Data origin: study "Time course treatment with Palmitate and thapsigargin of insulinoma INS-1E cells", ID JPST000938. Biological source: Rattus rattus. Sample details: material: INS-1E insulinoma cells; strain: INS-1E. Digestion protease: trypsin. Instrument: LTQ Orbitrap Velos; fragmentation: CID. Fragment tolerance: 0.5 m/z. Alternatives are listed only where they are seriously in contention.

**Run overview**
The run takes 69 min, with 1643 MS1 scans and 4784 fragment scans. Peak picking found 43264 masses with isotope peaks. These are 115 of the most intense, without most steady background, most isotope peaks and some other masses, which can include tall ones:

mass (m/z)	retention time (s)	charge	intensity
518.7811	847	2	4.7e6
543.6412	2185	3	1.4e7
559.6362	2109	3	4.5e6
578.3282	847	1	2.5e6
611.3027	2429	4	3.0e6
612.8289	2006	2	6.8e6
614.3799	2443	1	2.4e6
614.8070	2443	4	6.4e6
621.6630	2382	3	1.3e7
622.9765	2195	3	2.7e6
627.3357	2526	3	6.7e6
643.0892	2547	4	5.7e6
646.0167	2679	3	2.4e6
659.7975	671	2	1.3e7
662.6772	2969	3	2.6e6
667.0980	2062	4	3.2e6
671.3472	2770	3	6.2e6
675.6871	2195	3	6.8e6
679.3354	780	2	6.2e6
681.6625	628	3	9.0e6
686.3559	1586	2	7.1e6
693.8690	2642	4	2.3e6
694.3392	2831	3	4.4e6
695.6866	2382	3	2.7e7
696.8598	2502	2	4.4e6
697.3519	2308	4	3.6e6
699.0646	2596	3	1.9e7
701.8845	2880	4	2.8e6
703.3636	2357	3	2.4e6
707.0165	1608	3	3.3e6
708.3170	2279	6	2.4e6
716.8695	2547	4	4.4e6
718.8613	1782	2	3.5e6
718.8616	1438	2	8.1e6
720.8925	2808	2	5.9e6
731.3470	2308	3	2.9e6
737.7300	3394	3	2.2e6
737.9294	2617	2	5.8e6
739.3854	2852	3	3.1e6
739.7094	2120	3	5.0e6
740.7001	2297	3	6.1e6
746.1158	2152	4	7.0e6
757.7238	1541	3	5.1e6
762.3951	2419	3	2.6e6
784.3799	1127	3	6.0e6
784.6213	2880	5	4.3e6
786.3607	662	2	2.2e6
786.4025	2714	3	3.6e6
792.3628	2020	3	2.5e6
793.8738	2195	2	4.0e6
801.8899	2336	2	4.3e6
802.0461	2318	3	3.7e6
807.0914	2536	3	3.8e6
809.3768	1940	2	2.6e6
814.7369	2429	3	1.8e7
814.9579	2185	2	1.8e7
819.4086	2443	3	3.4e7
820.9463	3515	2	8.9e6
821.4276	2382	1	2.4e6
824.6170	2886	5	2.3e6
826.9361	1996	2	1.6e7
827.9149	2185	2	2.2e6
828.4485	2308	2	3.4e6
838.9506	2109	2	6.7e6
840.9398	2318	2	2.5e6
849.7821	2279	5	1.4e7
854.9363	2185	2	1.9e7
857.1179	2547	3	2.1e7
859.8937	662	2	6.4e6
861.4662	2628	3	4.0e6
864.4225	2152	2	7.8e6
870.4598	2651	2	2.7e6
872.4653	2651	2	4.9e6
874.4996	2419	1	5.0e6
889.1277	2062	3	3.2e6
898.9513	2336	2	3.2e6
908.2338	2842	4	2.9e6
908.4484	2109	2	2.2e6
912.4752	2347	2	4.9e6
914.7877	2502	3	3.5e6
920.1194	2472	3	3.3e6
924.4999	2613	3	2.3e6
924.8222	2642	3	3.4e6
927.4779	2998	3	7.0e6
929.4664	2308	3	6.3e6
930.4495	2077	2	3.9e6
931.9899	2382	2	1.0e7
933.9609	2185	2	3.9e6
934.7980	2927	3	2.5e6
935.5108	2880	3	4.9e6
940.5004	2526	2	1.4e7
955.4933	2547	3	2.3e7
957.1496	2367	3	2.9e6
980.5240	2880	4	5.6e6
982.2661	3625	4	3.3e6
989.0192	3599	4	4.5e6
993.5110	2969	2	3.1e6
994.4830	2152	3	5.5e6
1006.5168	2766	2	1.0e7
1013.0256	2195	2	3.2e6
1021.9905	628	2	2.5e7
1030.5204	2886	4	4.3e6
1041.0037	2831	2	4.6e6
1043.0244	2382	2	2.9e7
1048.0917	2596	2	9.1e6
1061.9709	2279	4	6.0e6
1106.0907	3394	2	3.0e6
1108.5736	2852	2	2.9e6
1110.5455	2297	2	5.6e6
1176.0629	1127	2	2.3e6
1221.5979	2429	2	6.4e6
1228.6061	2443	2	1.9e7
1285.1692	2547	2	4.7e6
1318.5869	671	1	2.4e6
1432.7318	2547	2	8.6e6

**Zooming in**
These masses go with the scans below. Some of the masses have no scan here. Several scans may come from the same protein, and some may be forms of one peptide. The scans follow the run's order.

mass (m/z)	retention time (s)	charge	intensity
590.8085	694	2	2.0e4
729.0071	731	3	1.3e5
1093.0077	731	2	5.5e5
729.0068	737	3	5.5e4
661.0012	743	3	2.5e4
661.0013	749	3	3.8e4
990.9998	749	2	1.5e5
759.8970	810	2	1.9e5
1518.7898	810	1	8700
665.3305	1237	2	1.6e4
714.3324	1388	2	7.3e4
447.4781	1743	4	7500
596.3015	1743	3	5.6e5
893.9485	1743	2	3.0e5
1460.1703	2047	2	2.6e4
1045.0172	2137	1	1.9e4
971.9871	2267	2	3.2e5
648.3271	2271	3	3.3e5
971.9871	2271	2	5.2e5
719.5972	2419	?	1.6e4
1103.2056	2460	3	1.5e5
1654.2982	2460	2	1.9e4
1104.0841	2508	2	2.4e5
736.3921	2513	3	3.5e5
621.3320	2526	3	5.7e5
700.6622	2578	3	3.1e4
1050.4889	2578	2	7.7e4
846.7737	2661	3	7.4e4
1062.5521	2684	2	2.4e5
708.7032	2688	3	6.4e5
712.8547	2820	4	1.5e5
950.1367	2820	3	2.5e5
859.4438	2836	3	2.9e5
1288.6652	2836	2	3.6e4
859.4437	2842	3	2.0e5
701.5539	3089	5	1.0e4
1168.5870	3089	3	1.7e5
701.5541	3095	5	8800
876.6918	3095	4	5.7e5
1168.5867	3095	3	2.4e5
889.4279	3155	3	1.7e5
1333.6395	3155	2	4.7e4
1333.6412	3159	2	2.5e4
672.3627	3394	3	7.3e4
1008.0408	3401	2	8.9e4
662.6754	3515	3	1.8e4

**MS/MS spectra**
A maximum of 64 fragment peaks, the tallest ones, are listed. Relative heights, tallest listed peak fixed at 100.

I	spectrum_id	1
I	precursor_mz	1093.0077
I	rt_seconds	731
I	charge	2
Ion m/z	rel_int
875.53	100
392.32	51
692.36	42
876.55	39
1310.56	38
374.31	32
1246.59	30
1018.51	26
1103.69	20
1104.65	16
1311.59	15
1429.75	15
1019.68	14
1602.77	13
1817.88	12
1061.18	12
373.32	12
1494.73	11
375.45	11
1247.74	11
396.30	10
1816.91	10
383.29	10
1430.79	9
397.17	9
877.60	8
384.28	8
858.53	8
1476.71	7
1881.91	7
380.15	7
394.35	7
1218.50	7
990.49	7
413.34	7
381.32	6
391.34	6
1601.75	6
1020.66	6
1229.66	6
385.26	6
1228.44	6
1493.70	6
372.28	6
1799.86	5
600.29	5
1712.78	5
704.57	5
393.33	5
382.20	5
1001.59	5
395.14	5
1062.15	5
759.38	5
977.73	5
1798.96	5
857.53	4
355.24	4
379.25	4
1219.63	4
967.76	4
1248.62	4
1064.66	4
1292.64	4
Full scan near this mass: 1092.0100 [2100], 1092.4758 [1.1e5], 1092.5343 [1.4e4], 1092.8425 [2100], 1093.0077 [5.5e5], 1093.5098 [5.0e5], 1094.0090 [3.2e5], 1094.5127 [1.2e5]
Match: [+304.2054]-SQGDM[+15.9949]QDLN[+0.9840]GNNQSVTR [99%]
Source protein: Signal transducer and activator of transcription 3 (Stat3, P52631, Rattus norvegicus)
Explained peaks: 392.32 [b1], 393.33 [b1 M+1], 692.36 [b4], 704.57 [y6], 857.53 [y8-H2O], 858.53 [y8-NH3], 875.53 [y8], 876.55 [y8 M+1], 967.76 [b6], 990.49 [y9], 1064.66 [b7-H2O], 1103.69 [y10], 1104.65 [y10 M+1], 1218.50 [y11], 1219.63 [y11 M+1], 1292.64 [b9-H2O], 1310.56 [b9], 1311.59 [b9 M+1], 1476.71 [y13-NH3], 1493.70 [y13], 1881.91 [a15]

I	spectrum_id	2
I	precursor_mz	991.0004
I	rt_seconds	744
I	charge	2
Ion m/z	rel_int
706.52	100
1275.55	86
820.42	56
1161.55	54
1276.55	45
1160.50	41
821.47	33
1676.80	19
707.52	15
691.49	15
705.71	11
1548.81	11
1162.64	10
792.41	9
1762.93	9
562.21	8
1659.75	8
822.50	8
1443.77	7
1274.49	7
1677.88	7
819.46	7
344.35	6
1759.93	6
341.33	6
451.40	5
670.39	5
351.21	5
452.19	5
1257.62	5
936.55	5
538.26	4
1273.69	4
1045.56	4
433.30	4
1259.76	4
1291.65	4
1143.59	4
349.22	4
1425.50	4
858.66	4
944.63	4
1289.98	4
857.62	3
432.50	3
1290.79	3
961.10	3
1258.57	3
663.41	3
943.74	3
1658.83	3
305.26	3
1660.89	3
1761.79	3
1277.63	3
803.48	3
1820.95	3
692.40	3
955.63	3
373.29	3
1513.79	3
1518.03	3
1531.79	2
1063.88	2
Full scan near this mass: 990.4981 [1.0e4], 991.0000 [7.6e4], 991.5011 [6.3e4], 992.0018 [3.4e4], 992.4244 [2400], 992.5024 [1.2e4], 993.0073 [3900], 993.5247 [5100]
Match: [+304.2054]-QEEEPQDDPASK[+304.2054] [99%]
Source protein: Nucleolar RNA helicase 2 (Ddx21, Q3B8Q1, Rattus norvegicus)
Explained peaks: 451.40 [y1], 538.26 [y2], 562.21 [b2], 663.41 [a3], 691.49 [b3], 692.40 [b3 M+1], 706.52 [y4], 707.52 [y4 M+1], 792.41 [a4], 820.42 [b4], 936.55 [y6], 1045.56 [b6], 1160.50 [b7], 1161.55 [y8], 1162.64 [y8 M+1], 1257.62 [b8-H2O], 1273.69 [y9-NH3], 1275.55 [b8], 1276.55 [b8 M+1], 1443.77 [b10], 1513.79 [b11-NH3], 1531.79 [y11-NH3], 1548.81 [y11]

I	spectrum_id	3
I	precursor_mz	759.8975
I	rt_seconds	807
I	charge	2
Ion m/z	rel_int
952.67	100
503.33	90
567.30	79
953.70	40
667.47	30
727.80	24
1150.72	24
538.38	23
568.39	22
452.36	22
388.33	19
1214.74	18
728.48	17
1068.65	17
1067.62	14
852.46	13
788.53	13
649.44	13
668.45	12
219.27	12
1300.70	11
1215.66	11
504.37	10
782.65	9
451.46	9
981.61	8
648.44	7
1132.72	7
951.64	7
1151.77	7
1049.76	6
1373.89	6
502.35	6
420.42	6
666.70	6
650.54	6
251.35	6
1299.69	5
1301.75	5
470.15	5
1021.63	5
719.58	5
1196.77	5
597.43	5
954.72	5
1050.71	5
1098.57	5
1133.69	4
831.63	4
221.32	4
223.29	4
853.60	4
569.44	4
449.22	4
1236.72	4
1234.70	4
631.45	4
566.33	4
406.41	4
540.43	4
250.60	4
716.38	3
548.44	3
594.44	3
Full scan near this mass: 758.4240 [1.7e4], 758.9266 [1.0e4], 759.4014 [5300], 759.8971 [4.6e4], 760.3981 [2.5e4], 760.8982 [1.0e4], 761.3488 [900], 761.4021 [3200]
Match: [+304.2054]-M[+15.9949]N[+0.9840]GLDESK[+304.2054] [98%]
Source protein: Unconventional myosin-Ib (Myo1b, Q05096, Rattus norvegicus)
Explained peaks: 451.46 [y1], 452.36 [b1], 538.38 [y2], 567.30 [b2], 568.39 [b2 M+1], 649.44 [y3-H2O], 667.47 [y3], 668.45 [y3 M+1], 719.58 [b4-H2O], 782.65 [y4], 852.46 [b5], 853.60 [b5 M+1], 952.67 [y6], 953.70 [y6 M+1], 981.61 [b6], 1049.76 [y7-H2O], 1067.62 [y7], 1068.65 [b7]

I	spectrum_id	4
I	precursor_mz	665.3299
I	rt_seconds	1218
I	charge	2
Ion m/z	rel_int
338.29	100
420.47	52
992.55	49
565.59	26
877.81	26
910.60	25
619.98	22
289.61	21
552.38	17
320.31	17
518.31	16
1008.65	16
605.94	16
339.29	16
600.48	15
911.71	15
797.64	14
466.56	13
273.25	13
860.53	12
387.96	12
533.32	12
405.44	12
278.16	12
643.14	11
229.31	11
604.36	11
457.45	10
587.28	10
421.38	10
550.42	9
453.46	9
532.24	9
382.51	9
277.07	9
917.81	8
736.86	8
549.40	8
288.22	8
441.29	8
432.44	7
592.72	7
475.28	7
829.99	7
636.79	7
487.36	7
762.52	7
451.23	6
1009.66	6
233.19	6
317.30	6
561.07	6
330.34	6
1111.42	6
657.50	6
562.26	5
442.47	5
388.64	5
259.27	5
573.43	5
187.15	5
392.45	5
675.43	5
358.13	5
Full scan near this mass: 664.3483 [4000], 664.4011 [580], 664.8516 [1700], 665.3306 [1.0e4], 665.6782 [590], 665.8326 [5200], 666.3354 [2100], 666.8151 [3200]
Match: [+304.2054]-DLAASDDYR [99%]
Source protein: Deoxynucleotidyltransferase terminal-interacting protein 1 (Dnttip1, Q91Y53, Rattus norvegicus)
Explained peaks: 320.31 [y2-H2O], 338.29 [y2], 392.45 [a1], 420.47 [b1], 421.38 [b1 M+1], 453.46 [y3], 533.32 [b2], 550.42 [y4-H2O], 604.36 [b3], 657.50 [b4-H2O], 675.43 [b4], 762.52 [b5], 797.64 [y7], 877.81 [b6], 910.60 [y8], 911.71 [y8 M+1], 992.55 [b7]

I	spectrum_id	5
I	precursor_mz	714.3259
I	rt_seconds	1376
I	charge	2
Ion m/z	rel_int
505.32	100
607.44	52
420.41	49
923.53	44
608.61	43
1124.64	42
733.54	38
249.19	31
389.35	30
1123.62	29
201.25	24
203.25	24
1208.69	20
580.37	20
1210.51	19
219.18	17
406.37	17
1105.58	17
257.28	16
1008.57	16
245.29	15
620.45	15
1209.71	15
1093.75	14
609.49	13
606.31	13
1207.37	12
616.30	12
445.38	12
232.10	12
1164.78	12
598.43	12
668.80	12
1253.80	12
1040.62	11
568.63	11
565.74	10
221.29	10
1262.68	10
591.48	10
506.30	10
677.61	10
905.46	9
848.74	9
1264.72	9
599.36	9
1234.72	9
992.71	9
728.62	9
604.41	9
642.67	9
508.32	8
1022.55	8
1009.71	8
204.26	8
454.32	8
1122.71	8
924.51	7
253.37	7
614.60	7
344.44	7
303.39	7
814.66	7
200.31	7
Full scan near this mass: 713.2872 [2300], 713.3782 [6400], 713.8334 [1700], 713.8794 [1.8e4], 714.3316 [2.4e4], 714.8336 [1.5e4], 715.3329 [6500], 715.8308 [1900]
Match: [+304.2054]-DC[+57.0215]DLDVAC[+57.0215]R [90%]
Source protein: Aldehyde dehydrogenase, dimeric NADP-preferring (Aldh3a1, P11883, Rattus norvegicus) (or a close relative)
Explained peaks: 253.37 [y4++], 389.35 [y3-NH3], 406.37 [y3], 420.41 [b1], 505.32 [y4], 506.30 [y4 M+1], 580.37 [b2], 620.45 [y5], 733.54 [y6], 905.46 [b5-H2O], 923.53 [b5], 924.51 [b5 M+1], 1008.57 [y8], 1009.71 [y8 M+1], 1022.55 [b6], 1093.75 [b7], 1253.80 [b8]

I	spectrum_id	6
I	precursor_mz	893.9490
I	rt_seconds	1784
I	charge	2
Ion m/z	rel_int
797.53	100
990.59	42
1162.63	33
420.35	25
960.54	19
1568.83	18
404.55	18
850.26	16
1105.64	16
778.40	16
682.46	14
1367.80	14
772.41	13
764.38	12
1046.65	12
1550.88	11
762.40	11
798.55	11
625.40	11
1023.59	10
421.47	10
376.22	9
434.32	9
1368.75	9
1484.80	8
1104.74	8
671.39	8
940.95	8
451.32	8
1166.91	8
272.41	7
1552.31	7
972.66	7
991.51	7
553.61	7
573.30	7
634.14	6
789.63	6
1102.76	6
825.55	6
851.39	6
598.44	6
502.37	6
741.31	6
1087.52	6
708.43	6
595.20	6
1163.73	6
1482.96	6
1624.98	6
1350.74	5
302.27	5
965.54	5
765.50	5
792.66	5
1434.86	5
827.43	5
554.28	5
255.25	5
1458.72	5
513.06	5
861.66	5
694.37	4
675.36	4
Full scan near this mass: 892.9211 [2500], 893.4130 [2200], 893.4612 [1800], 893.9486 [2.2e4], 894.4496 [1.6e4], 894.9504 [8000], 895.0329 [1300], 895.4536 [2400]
Match: [+304.2054]-DYVDYSDSSK[+304.2054] [99%]
Source protein: H/ACA ribonucleoprotein complex subunit DKC1 (Dkc1, P40615, Rattus norvegicus)
Explained peaks: 420.35 [b1], 421.47 [b1 M+1], 434.32 [y1-NH3], 451.32 [y1], 553.61 [y7++], 625.40 [y3], 682.46 [b3], 797.53 [b4], 798.55 [b4 M+1], 827.43 [y5], 960.54 [b5], 972.66 [y6-H2O], 990.59 [y6], 991.51 [y6 M+1], 1087.52 [y7-H2O], 1105.64 [y7], 1162.63 [b7], 1163.73 [b7 M+1], 1350.74 [y9-NH3], 1367.80 [y9], 1368.75 [y9 M+1]

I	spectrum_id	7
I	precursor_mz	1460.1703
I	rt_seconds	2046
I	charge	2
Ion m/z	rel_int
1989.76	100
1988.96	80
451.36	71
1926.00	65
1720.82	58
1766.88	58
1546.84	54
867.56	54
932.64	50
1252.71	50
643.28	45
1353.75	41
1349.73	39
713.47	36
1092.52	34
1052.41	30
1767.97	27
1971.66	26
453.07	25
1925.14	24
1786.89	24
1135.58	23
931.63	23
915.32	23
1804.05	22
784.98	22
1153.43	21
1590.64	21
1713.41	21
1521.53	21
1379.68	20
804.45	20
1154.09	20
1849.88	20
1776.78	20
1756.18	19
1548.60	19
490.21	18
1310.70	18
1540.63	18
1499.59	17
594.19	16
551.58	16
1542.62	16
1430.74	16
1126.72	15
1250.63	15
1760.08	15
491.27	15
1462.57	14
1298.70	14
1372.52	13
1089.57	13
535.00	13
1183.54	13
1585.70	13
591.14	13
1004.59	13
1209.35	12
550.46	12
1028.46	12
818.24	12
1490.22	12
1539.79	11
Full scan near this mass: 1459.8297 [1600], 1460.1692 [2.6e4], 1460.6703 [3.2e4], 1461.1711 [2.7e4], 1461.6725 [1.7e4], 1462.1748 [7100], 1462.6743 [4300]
Match: [+42.0106]-M[+15.9949]DGEEK[+304.2054]TYGGC[+57.0215]EGPDAM[+15.9949]YVK[+304.2054] [99%]
Source protein: Elongin-C (Eloc, P83941, Rattus norvegicus)
Explained peaks: 451.36 [y1], 550.46 [y2], 713.47 [y3], 931.63 [y5], 1052.41 [b6], 1126.72 [y7-NH3], 1135.58 [b7-H2O], 1298.70 [b8-H2O], 1430.74 [b10], 1546.84 [y11], 1585.70 [y12-H2O], 1590.64 [b11], 1766.88 [y13], 1767.97 [y13 M+1], 1776.78 [b13], 1849.88 [y14-H2O], 1988.96 [b15]

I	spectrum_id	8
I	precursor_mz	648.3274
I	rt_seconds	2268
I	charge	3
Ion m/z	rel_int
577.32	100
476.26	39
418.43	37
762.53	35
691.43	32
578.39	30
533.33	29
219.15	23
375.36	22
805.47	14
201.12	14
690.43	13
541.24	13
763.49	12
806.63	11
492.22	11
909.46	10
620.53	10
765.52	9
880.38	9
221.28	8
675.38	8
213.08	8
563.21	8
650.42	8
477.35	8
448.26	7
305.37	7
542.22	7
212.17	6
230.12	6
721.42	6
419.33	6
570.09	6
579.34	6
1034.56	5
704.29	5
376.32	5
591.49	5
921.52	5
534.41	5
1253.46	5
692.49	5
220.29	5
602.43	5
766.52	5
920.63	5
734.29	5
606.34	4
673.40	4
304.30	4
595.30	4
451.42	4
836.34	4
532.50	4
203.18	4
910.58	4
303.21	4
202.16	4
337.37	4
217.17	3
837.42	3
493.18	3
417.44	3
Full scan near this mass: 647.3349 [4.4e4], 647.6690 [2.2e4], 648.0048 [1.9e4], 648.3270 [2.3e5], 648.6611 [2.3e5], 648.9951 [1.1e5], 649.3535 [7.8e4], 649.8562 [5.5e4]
Match: [+304.2054]-IDSAAM[+15.9949]NDDITTSLR [99%]
Source protein: DIS3 homolog, exosome endoribonuclease and 3'-5' exoribonuclease (Dis3, F7EPZ4, Rattus norvegicus)
Explained peaks: 375.36 [y3], 376.32 [y3 M+1], 418.43 [b1], 419.33 [b1 M+1], 476.26 [y4], 477.35 [y4 M+1], 533.33 [b2], 534.41 [b2 M+1], 577.32 [y5], 578.39 [y5 M+1], 591.49 [y10++], 602.43 [b3-H2O], 620.53 [b3], 690.43 [y6], 691.43 [b4], 692.49 [b4 M+1], 762.53 [b5], 805.47 [y7], 909.46 [b6], 910.58 [b6 M+1], 920.63 [y8], 1034.56 [y9], 1253.46 [b9]

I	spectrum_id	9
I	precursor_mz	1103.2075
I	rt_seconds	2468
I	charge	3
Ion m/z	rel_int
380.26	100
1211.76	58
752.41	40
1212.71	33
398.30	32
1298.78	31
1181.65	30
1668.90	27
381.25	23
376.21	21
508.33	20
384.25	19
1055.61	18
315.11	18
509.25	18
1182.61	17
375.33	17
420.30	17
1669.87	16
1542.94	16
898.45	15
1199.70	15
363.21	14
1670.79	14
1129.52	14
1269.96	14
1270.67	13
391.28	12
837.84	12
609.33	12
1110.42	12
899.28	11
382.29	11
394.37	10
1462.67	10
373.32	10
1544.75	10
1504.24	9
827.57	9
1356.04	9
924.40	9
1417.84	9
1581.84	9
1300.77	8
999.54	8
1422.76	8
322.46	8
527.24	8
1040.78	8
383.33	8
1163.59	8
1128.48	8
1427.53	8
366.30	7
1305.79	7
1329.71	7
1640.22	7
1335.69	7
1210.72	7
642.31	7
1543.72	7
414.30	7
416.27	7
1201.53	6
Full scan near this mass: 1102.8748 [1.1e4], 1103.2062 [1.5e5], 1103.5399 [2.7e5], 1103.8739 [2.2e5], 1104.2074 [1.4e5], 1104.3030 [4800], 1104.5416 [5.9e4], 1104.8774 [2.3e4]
Match: [+42.0106]-TGTPGAATAGDGEAPERSPPFSPNYDLTGK[+304.2054] [99%]
Source protein: small monomeric GTPase (Rab37, D4A0G7, Rattus norvegicus)
Explained peaks: 414.30 [b10++], 508.33 [y2], 527.24 [b6], 752.41 [b9-H2O], 827.57 [b10], 999.54 [b12], 1128.48 [b13], 1181.65 [b14-H2O], 1182.61 [b14-H2O M+1], 1199.70 [b14], 1211.76 [y8], 1212.71 [y8 M+1], 1269.96 [y21++], 1298.78 [y9], 1356.04 [y23++], 1417.84 [y25-H2O++], 1542.94 [y11], 1581.84 [b17], 1668.90 [b18], 1669.87 [b18 M+1]

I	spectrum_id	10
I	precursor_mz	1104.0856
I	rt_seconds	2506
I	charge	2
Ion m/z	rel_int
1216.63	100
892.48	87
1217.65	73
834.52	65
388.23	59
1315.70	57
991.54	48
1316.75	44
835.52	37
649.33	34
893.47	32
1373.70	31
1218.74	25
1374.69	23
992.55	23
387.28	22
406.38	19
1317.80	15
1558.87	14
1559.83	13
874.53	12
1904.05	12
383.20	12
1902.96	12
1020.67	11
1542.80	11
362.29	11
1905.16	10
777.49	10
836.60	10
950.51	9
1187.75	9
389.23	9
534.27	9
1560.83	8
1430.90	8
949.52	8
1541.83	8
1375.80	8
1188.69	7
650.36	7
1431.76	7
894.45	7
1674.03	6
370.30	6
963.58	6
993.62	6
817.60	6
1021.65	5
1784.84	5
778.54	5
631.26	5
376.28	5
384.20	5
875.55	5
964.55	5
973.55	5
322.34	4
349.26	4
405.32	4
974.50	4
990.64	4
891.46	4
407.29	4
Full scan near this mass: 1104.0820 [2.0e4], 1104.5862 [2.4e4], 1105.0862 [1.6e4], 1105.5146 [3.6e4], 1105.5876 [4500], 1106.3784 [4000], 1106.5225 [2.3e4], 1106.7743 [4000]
Match: [+304.2054]-TQDQDVPVADYGQVVLR [99%]
Source protein: Enhancer trap locus 4 (Etl4, A0A8I6GEH8, Rattus norvegicus)
Explained peaks: 370.30 [y3-NH3], 387.28 [y3], 406.38 [b1], 407.29 [b1 M+1], 534.27 [b2], 631.26 [b3-H2O], 649.33 [b3], 650.36 [b3 M+1], 777.49 [b4], 778.54 [b4 M+1], 817.60 [y7-NH3], 834.52 [y7], 835.52 [y7 M+1], 874.53 [b5-H2O], 892.48 [b5], 893.47 [b5 M+1], 949.52 [y8], 963.58 [a6], 973.55 [b6-H2O], 991.54 [b6], 992.55 [b6 M+1], 1020.67 [y9], 1021.65 [y9 M+1], 1187.75 [b8], 1188.69 [b8 M+1], 1216.63 [y11], 1217.65 [y11 M+1], 1315.70 [y12], 1316.75 [y12 M+1], 1373.70 [b10], 1374.69 [b10 M+1], 1430.90 [y13], 1431.76 [y13 M+1], 1541.83 [y14-NH3], 1558.87 [y14], 1559.83 [y14 M+1], 1674.03 [y15], 1784.84 [y16-NH3], 1902.96 [b15-NH3], 1904.05 [b15-NH3 M+1]

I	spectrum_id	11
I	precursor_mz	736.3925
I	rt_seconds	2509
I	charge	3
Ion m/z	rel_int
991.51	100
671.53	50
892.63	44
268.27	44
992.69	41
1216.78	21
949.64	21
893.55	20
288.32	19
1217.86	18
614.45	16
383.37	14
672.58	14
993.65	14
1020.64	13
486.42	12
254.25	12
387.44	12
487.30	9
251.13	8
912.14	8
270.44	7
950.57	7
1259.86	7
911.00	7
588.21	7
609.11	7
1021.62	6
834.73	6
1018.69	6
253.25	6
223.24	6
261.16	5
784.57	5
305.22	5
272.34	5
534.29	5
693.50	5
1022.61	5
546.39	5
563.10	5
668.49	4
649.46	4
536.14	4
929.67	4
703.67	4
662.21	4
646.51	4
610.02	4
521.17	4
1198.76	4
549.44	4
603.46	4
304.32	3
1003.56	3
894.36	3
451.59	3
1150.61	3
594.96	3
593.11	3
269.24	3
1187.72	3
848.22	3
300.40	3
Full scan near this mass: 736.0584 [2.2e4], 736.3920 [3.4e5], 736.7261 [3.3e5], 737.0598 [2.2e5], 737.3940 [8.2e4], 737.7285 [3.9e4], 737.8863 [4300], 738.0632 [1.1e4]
Same neutral mass as scan 10, in a different charge state and at about the same time. Shared peaks include scan 10's b3, b6, b8, y3, y7, y8, y9 and y11.
Match: [+304.2054]-TQDQDVPVADYGQVVLR [99%]
Source protein: Enhancer trap locus 4 (Etl4, A0A8I6GEH8, Rattus norvegicus)
Explained peaks: 288.32 [y2], 387.44 [y3], 486.42 [y4], 534.29 [b2], 609.11 [y11++], 614.45 [y5], 649.46 [b3], 671.53 [y6], 672.58 [y6 M+1], 834.73 [y7], 892.63 [b5 or y16-H2O++], 949.64 [y8], 950.57 [y8 M+1], 991.51 [b6], 992.69 [b6 M+1], 1020.64 [y9], 1021.62 [y9 M+1], 1187.72 [b8], 1198.76 [y11-H2O], 1216.78 [y11], 1217.86 [y11 M+1]

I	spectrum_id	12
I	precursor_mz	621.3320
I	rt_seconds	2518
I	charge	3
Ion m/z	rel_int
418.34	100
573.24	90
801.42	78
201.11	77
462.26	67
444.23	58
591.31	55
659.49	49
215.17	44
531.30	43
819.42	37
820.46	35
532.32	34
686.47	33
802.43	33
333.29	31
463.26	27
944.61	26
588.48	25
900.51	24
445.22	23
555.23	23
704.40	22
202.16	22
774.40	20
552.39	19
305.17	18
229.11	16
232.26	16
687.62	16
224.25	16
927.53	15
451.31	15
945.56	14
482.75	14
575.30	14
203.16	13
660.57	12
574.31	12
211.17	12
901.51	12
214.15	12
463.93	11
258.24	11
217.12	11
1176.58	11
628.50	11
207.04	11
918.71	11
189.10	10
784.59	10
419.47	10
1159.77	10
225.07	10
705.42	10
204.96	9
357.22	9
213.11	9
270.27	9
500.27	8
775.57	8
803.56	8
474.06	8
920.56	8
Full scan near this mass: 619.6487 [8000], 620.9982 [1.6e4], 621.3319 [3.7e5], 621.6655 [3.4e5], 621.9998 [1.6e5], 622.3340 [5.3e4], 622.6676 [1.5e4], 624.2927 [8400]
Match: unidentified

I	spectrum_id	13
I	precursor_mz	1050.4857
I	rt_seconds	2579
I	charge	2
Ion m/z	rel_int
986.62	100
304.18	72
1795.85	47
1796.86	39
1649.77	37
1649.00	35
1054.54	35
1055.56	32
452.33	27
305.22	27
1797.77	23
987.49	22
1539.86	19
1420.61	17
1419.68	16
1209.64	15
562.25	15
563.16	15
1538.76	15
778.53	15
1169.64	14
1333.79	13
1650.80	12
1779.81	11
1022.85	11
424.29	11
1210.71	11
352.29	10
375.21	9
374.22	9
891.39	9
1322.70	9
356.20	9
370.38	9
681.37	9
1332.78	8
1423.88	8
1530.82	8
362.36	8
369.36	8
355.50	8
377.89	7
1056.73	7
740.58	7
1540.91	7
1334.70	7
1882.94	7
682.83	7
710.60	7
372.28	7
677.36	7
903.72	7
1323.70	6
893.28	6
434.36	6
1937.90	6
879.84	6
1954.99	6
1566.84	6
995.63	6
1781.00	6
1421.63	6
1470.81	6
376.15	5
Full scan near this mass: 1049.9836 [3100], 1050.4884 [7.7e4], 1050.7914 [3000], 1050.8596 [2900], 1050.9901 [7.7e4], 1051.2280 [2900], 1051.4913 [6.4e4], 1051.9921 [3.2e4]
Match: [+304.2054]-FTQSYDYLTDEEER [99%]
Source protein: RUN domain-containing protein 3A (Rundc3a, A6HJI8, Rattus norvegicus)
Explained peaks: 304.18 [y2], 424.29 [a1], 452.33 [b1], 562.25 [y4], 677.36 [y5], 681.37 [b3], 710.60 [y11++], 740.58 [a4], 778.53 [y6], 891.39 [y7], 1054.54 [y8], 1169.64 [y9], 1209.64 [b7], 1210.71 [b7 M+1], 1322.70 [b8], 1323.70 [b8 M+1], 1332.78 [y10], 1419.68 [y11], 1420.61 [y11 M+1], 1423.88 [b9], 1530.82 [y12-NH3], 1538.76 [b10], 1649.00 [y13], 1779.81 [b12-NH3], 1781.00 [b12-NH3 M+1]

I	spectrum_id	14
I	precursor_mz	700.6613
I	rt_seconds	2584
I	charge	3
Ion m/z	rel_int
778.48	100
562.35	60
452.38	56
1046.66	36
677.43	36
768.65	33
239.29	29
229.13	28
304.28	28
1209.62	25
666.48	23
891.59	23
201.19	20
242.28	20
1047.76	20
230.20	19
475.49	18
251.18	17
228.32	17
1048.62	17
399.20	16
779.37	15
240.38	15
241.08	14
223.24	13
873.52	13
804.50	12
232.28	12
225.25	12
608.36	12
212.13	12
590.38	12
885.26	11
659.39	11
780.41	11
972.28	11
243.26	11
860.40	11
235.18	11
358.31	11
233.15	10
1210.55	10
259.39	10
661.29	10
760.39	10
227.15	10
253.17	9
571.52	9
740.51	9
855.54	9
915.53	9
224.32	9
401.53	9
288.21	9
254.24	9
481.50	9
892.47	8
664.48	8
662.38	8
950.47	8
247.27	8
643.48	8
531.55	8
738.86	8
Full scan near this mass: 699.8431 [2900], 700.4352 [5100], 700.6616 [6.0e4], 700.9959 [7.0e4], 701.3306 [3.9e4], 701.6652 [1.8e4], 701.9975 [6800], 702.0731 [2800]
Same neutral mass as scan 13, in a different charge state and at about the same time. Recurring here: that scan's b1, b7, y2, y4, y5, y6 and y7.
Match: [+304.2054]-FTQSYDYLTDEEER [99%]
Source protein: RUN domain-containing protein 3A (Rundc3a, A6HJI8, Rattus norvegicus)
Explained peaks: 304.28 [y2], 452.38 [b1], 562.35 [y4], 659.39 [y5-H2O], 664.48 [b3-NH3], 677.43 [y5], 768.65 [b4], 778.48 [y6], 779.37 [y6 M+1], 891.59 [y7], 892.47 [y7 M+1], 1046.66 [b6], 1047.76 [b6 M+1], 1209.62 [b7], 1210.55 [b7 M+1]

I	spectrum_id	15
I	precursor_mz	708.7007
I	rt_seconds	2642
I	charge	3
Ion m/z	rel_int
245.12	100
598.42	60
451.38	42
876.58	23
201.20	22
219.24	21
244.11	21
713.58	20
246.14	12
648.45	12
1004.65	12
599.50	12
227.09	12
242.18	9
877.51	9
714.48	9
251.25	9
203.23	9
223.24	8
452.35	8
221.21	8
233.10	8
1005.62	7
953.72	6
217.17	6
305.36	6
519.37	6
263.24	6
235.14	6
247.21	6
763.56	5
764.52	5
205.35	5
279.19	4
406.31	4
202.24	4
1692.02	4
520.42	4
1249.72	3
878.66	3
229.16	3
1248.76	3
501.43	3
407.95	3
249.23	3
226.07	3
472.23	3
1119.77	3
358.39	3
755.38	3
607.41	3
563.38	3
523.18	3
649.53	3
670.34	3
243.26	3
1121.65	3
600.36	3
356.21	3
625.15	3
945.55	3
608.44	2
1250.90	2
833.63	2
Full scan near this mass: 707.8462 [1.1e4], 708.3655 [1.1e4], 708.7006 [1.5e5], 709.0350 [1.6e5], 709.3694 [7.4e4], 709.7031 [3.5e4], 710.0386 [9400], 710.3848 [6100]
Match: [+304.2054]-TLEDLQDEYDFK[+304.2054] [99%]
Source protein: Signal transducer and activator of transcription 1 (Stat1, A0A0G2JX93, Rattus norvegicus)
Explained peaks: 406.31 [b1], 451.38 [y1], 452.35 [y1 M+1], 501.43 [b2-H2O], 519.37 [b2], 598.42 [y2], 599.50 [y2 M+1], 648.45 [b3], 649.53 [b3 M+1], 713.58 [y3], 714.48 [y3 M+1], 763.56 [b4], 876.58 [y4 or b5], 1004.65 [b6], 1119.77 [b7]

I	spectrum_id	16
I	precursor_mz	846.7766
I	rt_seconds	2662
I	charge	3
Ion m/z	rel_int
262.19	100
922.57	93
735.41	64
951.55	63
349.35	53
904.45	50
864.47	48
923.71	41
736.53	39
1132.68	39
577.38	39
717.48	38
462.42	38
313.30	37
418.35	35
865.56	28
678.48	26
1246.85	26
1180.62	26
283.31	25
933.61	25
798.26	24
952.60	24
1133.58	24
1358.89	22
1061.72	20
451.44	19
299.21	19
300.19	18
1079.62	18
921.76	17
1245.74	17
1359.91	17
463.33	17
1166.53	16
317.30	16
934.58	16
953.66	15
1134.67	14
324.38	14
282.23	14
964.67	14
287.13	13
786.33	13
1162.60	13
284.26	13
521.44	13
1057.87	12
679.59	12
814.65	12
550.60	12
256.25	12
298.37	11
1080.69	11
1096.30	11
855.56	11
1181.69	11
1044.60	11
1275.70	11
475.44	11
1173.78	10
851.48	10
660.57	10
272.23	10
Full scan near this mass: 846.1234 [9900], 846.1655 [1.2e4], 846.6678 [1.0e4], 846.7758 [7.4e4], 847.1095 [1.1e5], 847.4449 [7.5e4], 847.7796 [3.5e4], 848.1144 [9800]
Match: [+304.2054]-LGDSSSAPLLLTQSEGTDLSSR [99%]
Source protein: A-kinase anchor protein 10, mitochondrial (Akap10, A0A8I6ABZ8, Rattus norvegicus)
Explained peaks: 262.19 [y2], 349.35 [y3], 418.35 [b1], 462.42 [y4], 475.44 [b2], 577.38 [y5], 678.48 [y6], 679.59 [y6 M+1], 717.48 [y7-H2O], 735.41 [y7], 736.53 [y7 M+1], 851.48 [b6], 864.47 [y8], 865.56 [y8 M+1], 922.57 [b7], 923.71 [b7 M+1], 951.55 [y9], 952.60 [y9 M+1], 1079.62 [y10], 1080.69 [y10 M+1], 1132.68 [b9], 1133.58 [b9 M+1], 1162.60 [y11-H2O], 1173.78 [b21-H2O++], 1180.62 [y11], 1181.69 [y11 M+1], 1245.74 [b10], 1275.70 [y12-H2O], 1358.89 [b11], 1359.91 [b11 M+1]

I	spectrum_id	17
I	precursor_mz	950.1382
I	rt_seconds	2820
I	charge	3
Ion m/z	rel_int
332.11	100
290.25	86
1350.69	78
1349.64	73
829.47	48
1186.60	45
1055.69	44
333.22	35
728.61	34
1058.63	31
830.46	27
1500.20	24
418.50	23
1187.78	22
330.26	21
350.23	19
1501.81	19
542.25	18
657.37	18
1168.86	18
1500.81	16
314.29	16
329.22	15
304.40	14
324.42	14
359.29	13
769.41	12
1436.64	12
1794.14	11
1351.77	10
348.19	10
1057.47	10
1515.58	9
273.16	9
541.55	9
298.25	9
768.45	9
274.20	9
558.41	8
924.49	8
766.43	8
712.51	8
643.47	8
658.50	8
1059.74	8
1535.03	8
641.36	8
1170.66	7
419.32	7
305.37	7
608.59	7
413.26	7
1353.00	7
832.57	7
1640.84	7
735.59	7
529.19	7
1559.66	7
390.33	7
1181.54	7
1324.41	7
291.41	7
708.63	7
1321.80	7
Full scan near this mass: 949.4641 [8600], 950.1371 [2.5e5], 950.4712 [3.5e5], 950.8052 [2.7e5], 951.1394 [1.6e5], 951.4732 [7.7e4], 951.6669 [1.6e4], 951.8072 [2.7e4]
Match: [+304.2054]-LPEADDIQYPSM[+15.9949]LLLTADHDDR [99%]
Source protein: Prolyl endopeptidase (Prep, O70196, Rattus norvegicus)
Explained peaks: 273.16 [y2-NH3], 290.25 [y2], 329.22 [y5++], 390.33 [a1], 418.50 [b1], 419.32 [b1 M+1], 542.25 [y4], 657.37 [y5], 728.61 [y6], 829.47 [y7], 924.49 [y8-H2O], 1055.69 [y9], 1058.63 [b7], 1059.74 [b7 M+1], 1168.86 [y10 or b8-H2O], 1186.60 [b8], 1187.78 [b8 M+1], 1321.80 [a9], 1349.64 [b9], 1794.14 [b13]

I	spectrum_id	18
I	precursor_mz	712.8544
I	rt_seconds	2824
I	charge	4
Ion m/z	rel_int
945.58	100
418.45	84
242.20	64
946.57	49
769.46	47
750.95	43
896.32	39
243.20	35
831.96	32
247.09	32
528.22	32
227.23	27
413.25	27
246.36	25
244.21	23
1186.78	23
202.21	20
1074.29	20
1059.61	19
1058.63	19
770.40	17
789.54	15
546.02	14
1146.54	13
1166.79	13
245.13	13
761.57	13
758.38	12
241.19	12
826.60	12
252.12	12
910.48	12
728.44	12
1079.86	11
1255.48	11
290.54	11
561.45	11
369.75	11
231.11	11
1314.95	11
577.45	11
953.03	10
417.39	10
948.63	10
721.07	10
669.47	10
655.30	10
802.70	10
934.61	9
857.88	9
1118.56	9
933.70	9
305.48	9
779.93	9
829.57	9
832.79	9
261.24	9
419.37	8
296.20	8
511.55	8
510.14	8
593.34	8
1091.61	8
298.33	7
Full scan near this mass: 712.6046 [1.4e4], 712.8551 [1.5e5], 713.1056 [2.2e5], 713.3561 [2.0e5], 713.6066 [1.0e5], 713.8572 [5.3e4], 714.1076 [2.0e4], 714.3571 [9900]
Same neutral mass as scan 17, in a different charge state and at about the same time. The peaks in common include scan 17's b1, b7, b8, y6 and y7.
Match: [+304.2054]-LPEADDIQYPSM[+15.9949]LLLTADHDDR [90%]
Source protein: Prolyl endopeptidase (Prep, O70196, Rattus norvegicus)
Explained peaks: 418.45 [b1], 419.37 [b1 M+1], 528.22 [y9++], 728.44 [y6], 829.57 [y7], 831.96 [y14++], 896.32 [y15++], 945.58 [b6], 946.57 [b6 M+1], 1058.63 [b7], 1186.78 [b8]

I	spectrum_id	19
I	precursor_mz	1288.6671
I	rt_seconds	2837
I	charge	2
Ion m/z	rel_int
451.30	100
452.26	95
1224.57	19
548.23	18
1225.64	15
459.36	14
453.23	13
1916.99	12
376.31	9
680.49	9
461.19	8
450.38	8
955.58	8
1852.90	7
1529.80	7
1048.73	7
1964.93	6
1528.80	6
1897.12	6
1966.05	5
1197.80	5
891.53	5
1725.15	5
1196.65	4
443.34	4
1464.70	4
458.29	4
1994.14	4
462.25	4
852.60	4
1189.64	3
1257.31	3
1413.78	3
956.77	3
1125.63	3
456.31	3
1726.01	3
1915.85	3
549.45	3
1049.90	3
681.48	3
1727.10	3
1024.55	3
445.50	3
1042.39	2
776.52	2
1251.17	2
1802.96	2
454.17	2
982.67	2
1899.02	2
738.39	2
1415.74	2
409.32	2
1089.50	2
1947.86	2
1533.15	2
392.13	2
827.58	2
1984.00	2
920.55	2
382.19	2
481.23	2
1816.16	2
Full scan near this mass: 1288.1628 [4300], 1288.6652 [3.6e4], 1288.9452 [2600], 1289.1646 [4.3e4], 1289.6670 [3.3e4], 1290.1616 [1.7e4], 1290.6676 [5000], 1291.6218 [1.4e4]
Match: [+304.2054]-FLDGDEM[+15.9949]TLADC[+57.0215]NLLPK[+304.2054] [99%]
Source protein: Chloride intracellular channel protein 4 (Clic4, Q9Z0W7, Rattus norvegicus)
Explained peaks: 451.30 [y1], 548.23 [y2], 680.49 [b3], 681.48 [b3 M+1], 852.60 [b5], 1048.73 [y6], 1049.90 [y6 M+1], 1413.78 [b10], 1528.80 [b11], 1529.80 [b11 M+1], 1725.15 [y12], 1726.01 [y12 M+1], 1802.96 [b13], 1897.12 [y14], 1899.02 [b14-NH3], 1915.85 [b14], 1994.14 [y15-H2O]

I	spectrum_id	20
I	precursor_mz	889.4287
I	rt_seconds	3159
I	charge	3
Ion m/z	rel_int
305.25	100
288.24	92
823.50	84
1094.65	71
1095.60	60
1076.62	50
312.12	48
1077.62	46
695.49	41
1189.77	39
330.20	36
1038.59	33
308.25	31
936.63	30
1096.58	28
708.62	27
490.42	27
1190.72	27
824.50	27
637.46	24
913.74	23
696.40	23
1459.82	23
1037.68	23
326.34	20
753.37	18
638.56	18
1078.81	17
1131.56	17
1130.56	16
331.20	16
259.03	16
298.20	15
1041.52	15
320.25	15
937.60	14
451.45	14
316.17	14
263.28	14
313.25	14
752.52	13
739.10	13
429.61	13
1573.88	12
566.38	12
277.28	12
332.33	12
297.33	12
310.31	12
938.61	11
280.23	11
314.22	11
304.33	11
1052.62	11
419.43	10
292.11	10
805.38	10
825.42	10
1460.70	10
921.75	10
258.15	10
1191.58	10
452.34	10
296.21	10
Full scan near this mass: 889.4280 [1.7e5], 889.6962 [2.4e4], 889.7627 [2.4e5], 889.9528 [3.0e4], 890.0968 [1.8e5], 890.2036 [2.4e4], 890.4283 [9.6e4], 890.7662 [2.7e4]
Match: [+304.2054]-NAFAC[+57.0215]FDEEAIGTIQEDYLR [99%]
Source protein: Myosin regulatory light chain RLC-A (Rlc-a, P13832, Rattus norvegicus)
Explained peaks: 288.24 [y2], 419.43 [b1], 451.45 [y3], 490.42 [b2], 566.38 [y4], 637.46 [b3], 695.49 [y5], 696.40 [y5 M+1], 708.62 [b4], 823.50 [y6], 824.50 [y6 M+1], 913.74 [b14-H2O++], 936.63 [y7], 937.60 [y7 M+1], 1037.68 [y8], 1076.62 [y9-H2O], 1094.65 [y9], 1095.60 [y9 M+1], 1130.56 [b7], 1459.82 [b10], 1460.70 [b10 M+1]

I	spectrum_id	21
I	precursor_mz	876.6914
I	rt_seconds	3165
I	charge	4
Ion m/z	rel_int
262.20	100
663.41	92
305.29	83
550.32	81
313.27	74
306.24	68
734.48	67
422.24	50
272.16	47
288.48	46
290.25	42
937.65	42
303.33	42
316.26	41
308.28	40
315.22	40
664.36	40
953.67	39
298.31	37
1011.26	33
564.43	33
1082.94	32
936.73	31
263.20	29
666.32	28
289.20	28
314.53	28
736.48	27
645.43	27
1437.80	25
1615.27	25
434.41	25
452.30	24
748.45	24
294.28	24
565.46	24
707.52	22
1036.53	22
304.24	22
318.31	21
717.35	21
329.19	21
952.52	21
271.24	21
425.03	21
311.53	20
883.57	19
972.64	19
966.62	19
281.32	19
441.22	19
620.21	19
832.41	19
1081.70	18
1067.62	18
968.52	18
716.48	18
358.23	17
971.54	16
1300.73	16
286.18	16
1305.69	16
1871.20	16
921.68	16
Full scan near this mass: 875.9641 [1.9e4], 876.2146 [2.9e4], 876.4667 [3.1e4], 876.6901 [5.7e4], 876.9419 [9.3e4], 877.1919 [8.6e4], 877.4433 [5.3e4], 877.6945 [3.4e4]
Match: [+304.2054]-YK[+304.2054]DEDGDLITIFDSSDLSFAIQC[+57.0215]SR [90%]
Source protein: RCG52996, isoform CRA_a (Tfg, Q6AYR1, Rattus norvegicus)
Explained peaks: 262.20 [y2], 422.24 [y3], 441.22 [y7++], 550.32 [y4], 645.43 [y5-H2O], 663.41 [y5], 664.36 [y5 M+1], 716.48 [b7++ or y6-H2O], 717.35 [y6-NH3], 734.48 [y6], 883.57 [b2-NH3], 936.73 [b11++], 968.52 [y8], 971.54 [y17-H2O++], 1067.62 [b13++], 1081.70 [y9]

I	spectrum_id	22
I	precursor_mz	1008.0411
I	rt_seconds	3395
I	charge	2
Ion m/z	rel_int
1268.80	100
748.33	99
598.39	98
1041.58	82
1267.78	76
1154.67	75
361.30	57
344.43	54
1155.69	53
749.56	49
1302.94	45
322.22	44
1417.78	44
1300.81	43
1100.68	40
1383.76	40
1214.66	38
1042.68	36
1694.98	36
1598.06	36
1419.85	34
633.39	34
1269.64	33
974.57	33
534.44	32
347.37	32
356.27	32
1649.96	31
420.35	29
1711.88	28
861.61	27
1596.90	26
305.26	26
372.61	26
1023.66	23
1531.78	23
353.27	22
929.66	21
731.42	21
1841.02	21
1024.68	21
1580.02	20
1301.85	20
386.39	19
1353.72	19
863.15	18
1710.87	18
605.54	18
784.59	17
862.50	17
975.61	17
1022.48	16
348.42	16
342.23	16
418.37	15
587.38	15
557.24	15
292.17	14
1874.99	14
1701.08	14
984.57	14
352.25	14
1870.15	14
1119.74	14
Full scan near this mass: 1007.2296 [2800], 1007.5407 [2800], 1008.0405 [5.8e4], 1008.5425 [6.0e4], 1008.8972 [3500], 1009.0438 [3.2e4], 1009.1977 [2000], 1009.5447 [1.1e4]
Match: [+304.2054]-DNVDLLGSLADLYFR [99%]
Source protein: Anaphase promoting complex subunit 7 (Anapc7, D3ZIT4, Rattus norvegicus)
Explained peaks: 305.26 [y2-NH3], 322.22 [y2], 420.35 [b1], 534.44 [b2], 598.39 [y4], 633.39 [b3], 731.42 [b4-NH3], 748.33 [b4], 784.59 [y6], 861.61 [b5], 862.50 [b5 M+1], 974.57 [b6], 975.61 [b6 M+1], 984.57 [y8], 1023.66 [y9-H2O], 1041.58 [y9], 1042.68 [y9 M+1], 1154.67 [y10], 1155.69 [y10 M+1], 1214.66 [b9-NH3], 1267.78 [y11], 1417.78 [b11], 1841.02 [b14]

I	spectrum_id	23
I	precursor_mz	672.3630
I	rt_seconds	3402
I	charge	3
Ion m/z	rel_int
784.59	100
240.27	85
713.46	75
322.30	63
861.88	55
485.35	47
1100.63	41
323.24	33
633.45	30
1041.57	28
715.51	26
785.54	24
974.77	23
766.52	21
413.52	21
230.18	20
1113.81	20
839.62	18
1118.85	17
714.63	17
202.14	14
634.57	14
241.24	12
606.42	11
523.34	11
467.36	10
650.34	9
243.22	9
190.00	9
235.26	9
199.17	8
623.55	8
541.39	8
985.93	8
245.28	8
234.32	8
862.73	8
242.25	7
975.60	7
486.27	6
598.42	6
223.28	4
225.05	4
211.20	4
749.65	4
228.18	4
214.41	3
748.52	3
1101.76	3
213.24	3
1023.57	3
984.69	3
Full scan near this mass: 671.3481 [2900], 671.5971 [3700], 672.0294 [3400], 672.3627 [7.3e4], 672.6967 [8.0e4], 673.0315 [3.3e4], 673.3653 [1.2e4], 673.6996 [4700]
The same neutral mass as scan 22, at another charge and at about the same time. The peaks in common include that scan's b3, b4, b6, y2, y4, y6, y8 and y9.
Match: [+304.2054]-DNVDLLGSLADLYFR [99%]
Source protein: Anaphase promoting complex subunit 7 (Anapc7, D3ZIT4, Rattus norvegicus)
Explained peaks: 243.22 [y3++], 322.30 [y2], 467.36 [y3-H2O], 485.35 [y3], 486.27 [y3 M+1], 598.42 [y4], 633.45 [b3], 713.46 [y5], 714.63 [y5 M+1], 748.52 [b4], 784.59 [y6], 785.54 [y6 M+1], 974.77 [b6], 975.60 [b6 M+1], 984.69 [y8], 1023.57 [y9-H2O], 1041.57 [y9], 1118.85 [b8]

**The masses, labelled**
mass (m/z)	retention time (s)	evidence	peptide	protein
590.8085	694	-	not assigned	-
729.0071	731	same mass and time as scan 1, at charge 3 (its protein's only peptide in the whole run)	[+304.2054]-SQGDM[+15.9949]QDLN[+0.9840]GNNQSVTR	Stat3 (rests on one peptide)
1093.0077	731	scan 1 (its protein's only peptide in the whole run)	[+304.2054]-SQGDM[+15.9949]QDLN[+0.9840]GNNQSVTR	Stat3 (rests on one peptide)
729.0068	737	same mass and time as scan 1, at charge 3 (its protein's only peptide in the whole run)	[+304.2054]-SQGDM[+15.9949]QDLN[+0.9840]GNNQSVTR	Stat3 (rests on one peptide)
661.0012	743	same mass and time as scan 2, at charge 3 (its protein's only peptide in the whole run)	[+304.2054]-QEEEPQDDPASK[+304.2054]	Ddx21 (rests on one peptide)
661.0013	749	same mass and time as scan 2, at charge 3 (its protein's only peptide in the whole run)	[+304.2054]-QEEEPQDDPASK[+304.2054]	Ddx21 (rests on one peptide)
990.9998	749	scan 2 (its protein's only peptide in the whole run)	[+304.2054]-QEEEPQDDPASK[+304.2054]	Ddx21 (rests on one peptide)
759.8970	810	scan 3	[+304.2054]-M[+15.9949]N[+0.9840]GLDESK[+304.2054]	Myo1b
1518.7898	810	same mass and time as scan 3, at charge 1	[+304.2054]-M[+15.9949]N[+0.9840]GLDESK[+304.2054]	Myo1b
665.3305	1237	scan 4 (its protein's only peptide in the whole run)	[+304.2054]-DLAASDDYR	Dnttip1 (rests on one peptide)
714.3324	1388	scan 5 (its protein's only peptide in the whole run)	[+304.2054]-DC[+57.0215]DLDVAC[+57.0215]R	Aldh3a1 (or a close relative) (rests on one peptide)
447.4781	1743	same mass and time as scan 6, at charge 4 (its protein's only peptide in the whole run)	[+304.2054]-DYVDYSDSSK[+304.2054]	Dkc1 (rests on one peptide)
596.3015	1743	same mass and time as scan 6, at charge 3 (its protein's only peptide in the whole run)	[+304.2054]-DYVDYSDSSK[+304.2054]	Dkc1 (rests on one peptide)
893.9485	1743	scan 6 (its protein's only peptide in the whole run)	[+304.2054]-DYVDYSDSSK[+304.2054]	Dkc1 (rests on one peptide)
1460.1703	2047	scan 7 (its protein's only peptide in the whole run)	[+42.0106]-M[+15.9949]DGEEK[+304.2054]TYGGC[+57.0215]EGPDAM[+15.9949]YVK[+304.2054]	Eloc (rests on one peptide)
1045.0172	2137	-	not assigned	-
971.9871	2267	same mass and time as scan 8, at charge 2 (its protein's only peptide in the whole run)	[+304.2054]-IDSAAM[+15.9949]NDDITTSLR	Dis3 (rests on one peptide)
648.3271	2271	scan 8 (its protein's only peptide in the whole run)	[+304.2054]-IDSAAM[+15.9949]NDDITTSLR	Dis3 (rests on one peptide)
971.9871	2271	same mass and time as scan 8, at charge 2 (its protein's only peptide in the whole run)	[+304.2054]-IDSAAM[+15.9949]NDDITTSLR	Dis3 (rests on one peptide)
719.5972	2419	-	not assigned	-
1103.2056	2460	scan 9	[+42.0106]-TGTPGAATAGDGEAPERSPPFSPNYDLTGK[+304.2054]	Rab37
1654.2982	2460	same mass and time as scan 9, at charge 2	[+42.0106]-TGTPGAATAGDGEAPERSPPFSPNYDLTGK[+304.2054]	Rab37
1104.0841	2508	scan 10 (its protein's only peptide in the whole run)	[+304.2054]-TQDQDVPVADYGQVVLR	Etl4 (rests on one peptide)
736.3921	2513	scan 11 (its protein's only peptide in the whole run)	[+304.2054]-TQDQDVPVADYGQVVLR	Etl4 (rests on one peptide)
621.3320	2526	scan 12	not assigned	-
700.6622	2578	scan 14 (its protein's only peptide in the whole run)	[+304.2054]-FTQSYDYLTDEEER	Rundc3a (rests on one peptide)
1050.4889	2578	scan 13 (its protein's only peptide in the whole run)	[+304.2054]-FTQSYDYLTDEEER	Rundc3a (rests on one peptide)
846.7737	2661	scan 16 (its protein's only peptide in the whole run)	[+304.2054]-LGDSSSAPLLLTQSEGTDLSSR	Akap10 (rests on one peptide)
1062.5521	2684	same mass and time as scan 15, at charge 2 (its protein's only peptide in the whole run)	[+304.2054]-TLEDLQDEYDFK[+304.2054]	Stat1 (rests on one peptide)
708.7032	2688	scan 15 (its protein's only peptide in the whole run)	[+304.2054]-TLEDLQDEYDFK[+304.2054]	Stat1 (rests on one peptide)
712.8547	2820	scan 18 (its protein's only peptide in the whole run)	[+304.2054]-LPEADDIQYPSM[+15.9949]LLLTADHDDR	Prep (rests on one peptide)
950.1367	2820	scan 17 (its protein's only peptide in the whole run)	[+304.2054]-LPEADDIQYPSM[+15.9949]LLLTADHDDR	Prep (rests on one peptide)
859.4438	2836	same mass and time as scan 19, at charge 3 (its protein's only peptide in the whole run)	[+304.2054]-FLDGDEM[+15.9949]TLADC[+57.0215]NLLPK[+304.2054]	Clic4 (rests on one peptide)
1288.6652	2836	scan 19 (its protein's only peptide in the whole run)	[+304.2054]-FLDGDEM[+15.9949]TLADC[+57.0215]NLLPK[+304.2054]	Clic4 (rests on one peptide)
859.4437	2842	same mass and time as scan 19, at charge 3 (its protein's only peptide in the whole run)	[+304.2054]-FLDGDEM[+15.9949]TLADC[+57.0215]NLLPK[+304.2054]	Clic4 (rests on one peptide)
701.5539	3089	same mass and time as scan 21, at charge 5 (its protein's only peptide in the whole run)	[+304.2054]-YK[+304.2054]DEDGDLITIFDSSDLSFAIQC[+57.0215]SR	Tfg (rests on one peptide)
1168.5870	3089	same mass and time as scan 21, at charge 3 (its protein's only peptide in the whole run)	[+304.2054]-YK[+304.2054]DEDGDLITIFDSSDLSFAIQC[+57.0215]SR	Tfg (rests on one peptide)
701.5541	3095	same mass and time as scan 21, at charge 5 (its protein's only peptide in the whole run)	[+304.2054]-YK[+304.2054]DEDGDLITIFDSSDLSFAIQC[+57.0215]SR	Tfg (rests on one peptide)
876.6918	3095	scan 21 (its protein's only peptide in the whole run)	[+304.2054]-YK[+304.2054]DEDGDLITIFDSSDLSFAIQC[+57.0215]SR	Tfg (rests on one peptide)
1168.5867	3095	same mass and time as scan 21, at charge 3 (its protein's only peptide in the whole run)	[+304.2054]-YK[+304.2054]DEDGDLITIFDSSDLSFAIQC[+57.0215]SR	Tfg (rests on one peptide)
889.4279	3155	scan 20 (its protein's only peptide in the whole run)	[+304.2054]-NAFAC[+57.0215]FDEEAIGTIQEDYLR	Rlc-a (rests on one peptide)
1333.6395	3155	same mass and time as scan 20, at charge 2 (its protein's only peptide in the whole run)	[+304.2054]-NAFAC[+57.0215]FDEEAIGTIQEDYLR	Rlc-a (rests on one peptide)
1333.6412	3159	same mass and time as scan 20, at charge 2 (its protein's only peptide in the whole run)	[+304.2054]-NAFAC[+57.0215]FDEEAIGTIQEDYLR	Rlc-a (rests on one peptide)
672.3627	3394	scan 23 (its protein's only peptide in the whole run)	[+304.2054]-DNVDLLGSLADLYFR	Anapc7 (rests on one peptide)
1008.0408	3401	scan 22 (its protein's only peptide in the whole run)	[+304.2054]-DNVDLLGSLADLYFR	Anapc7 (rests on one peptide)
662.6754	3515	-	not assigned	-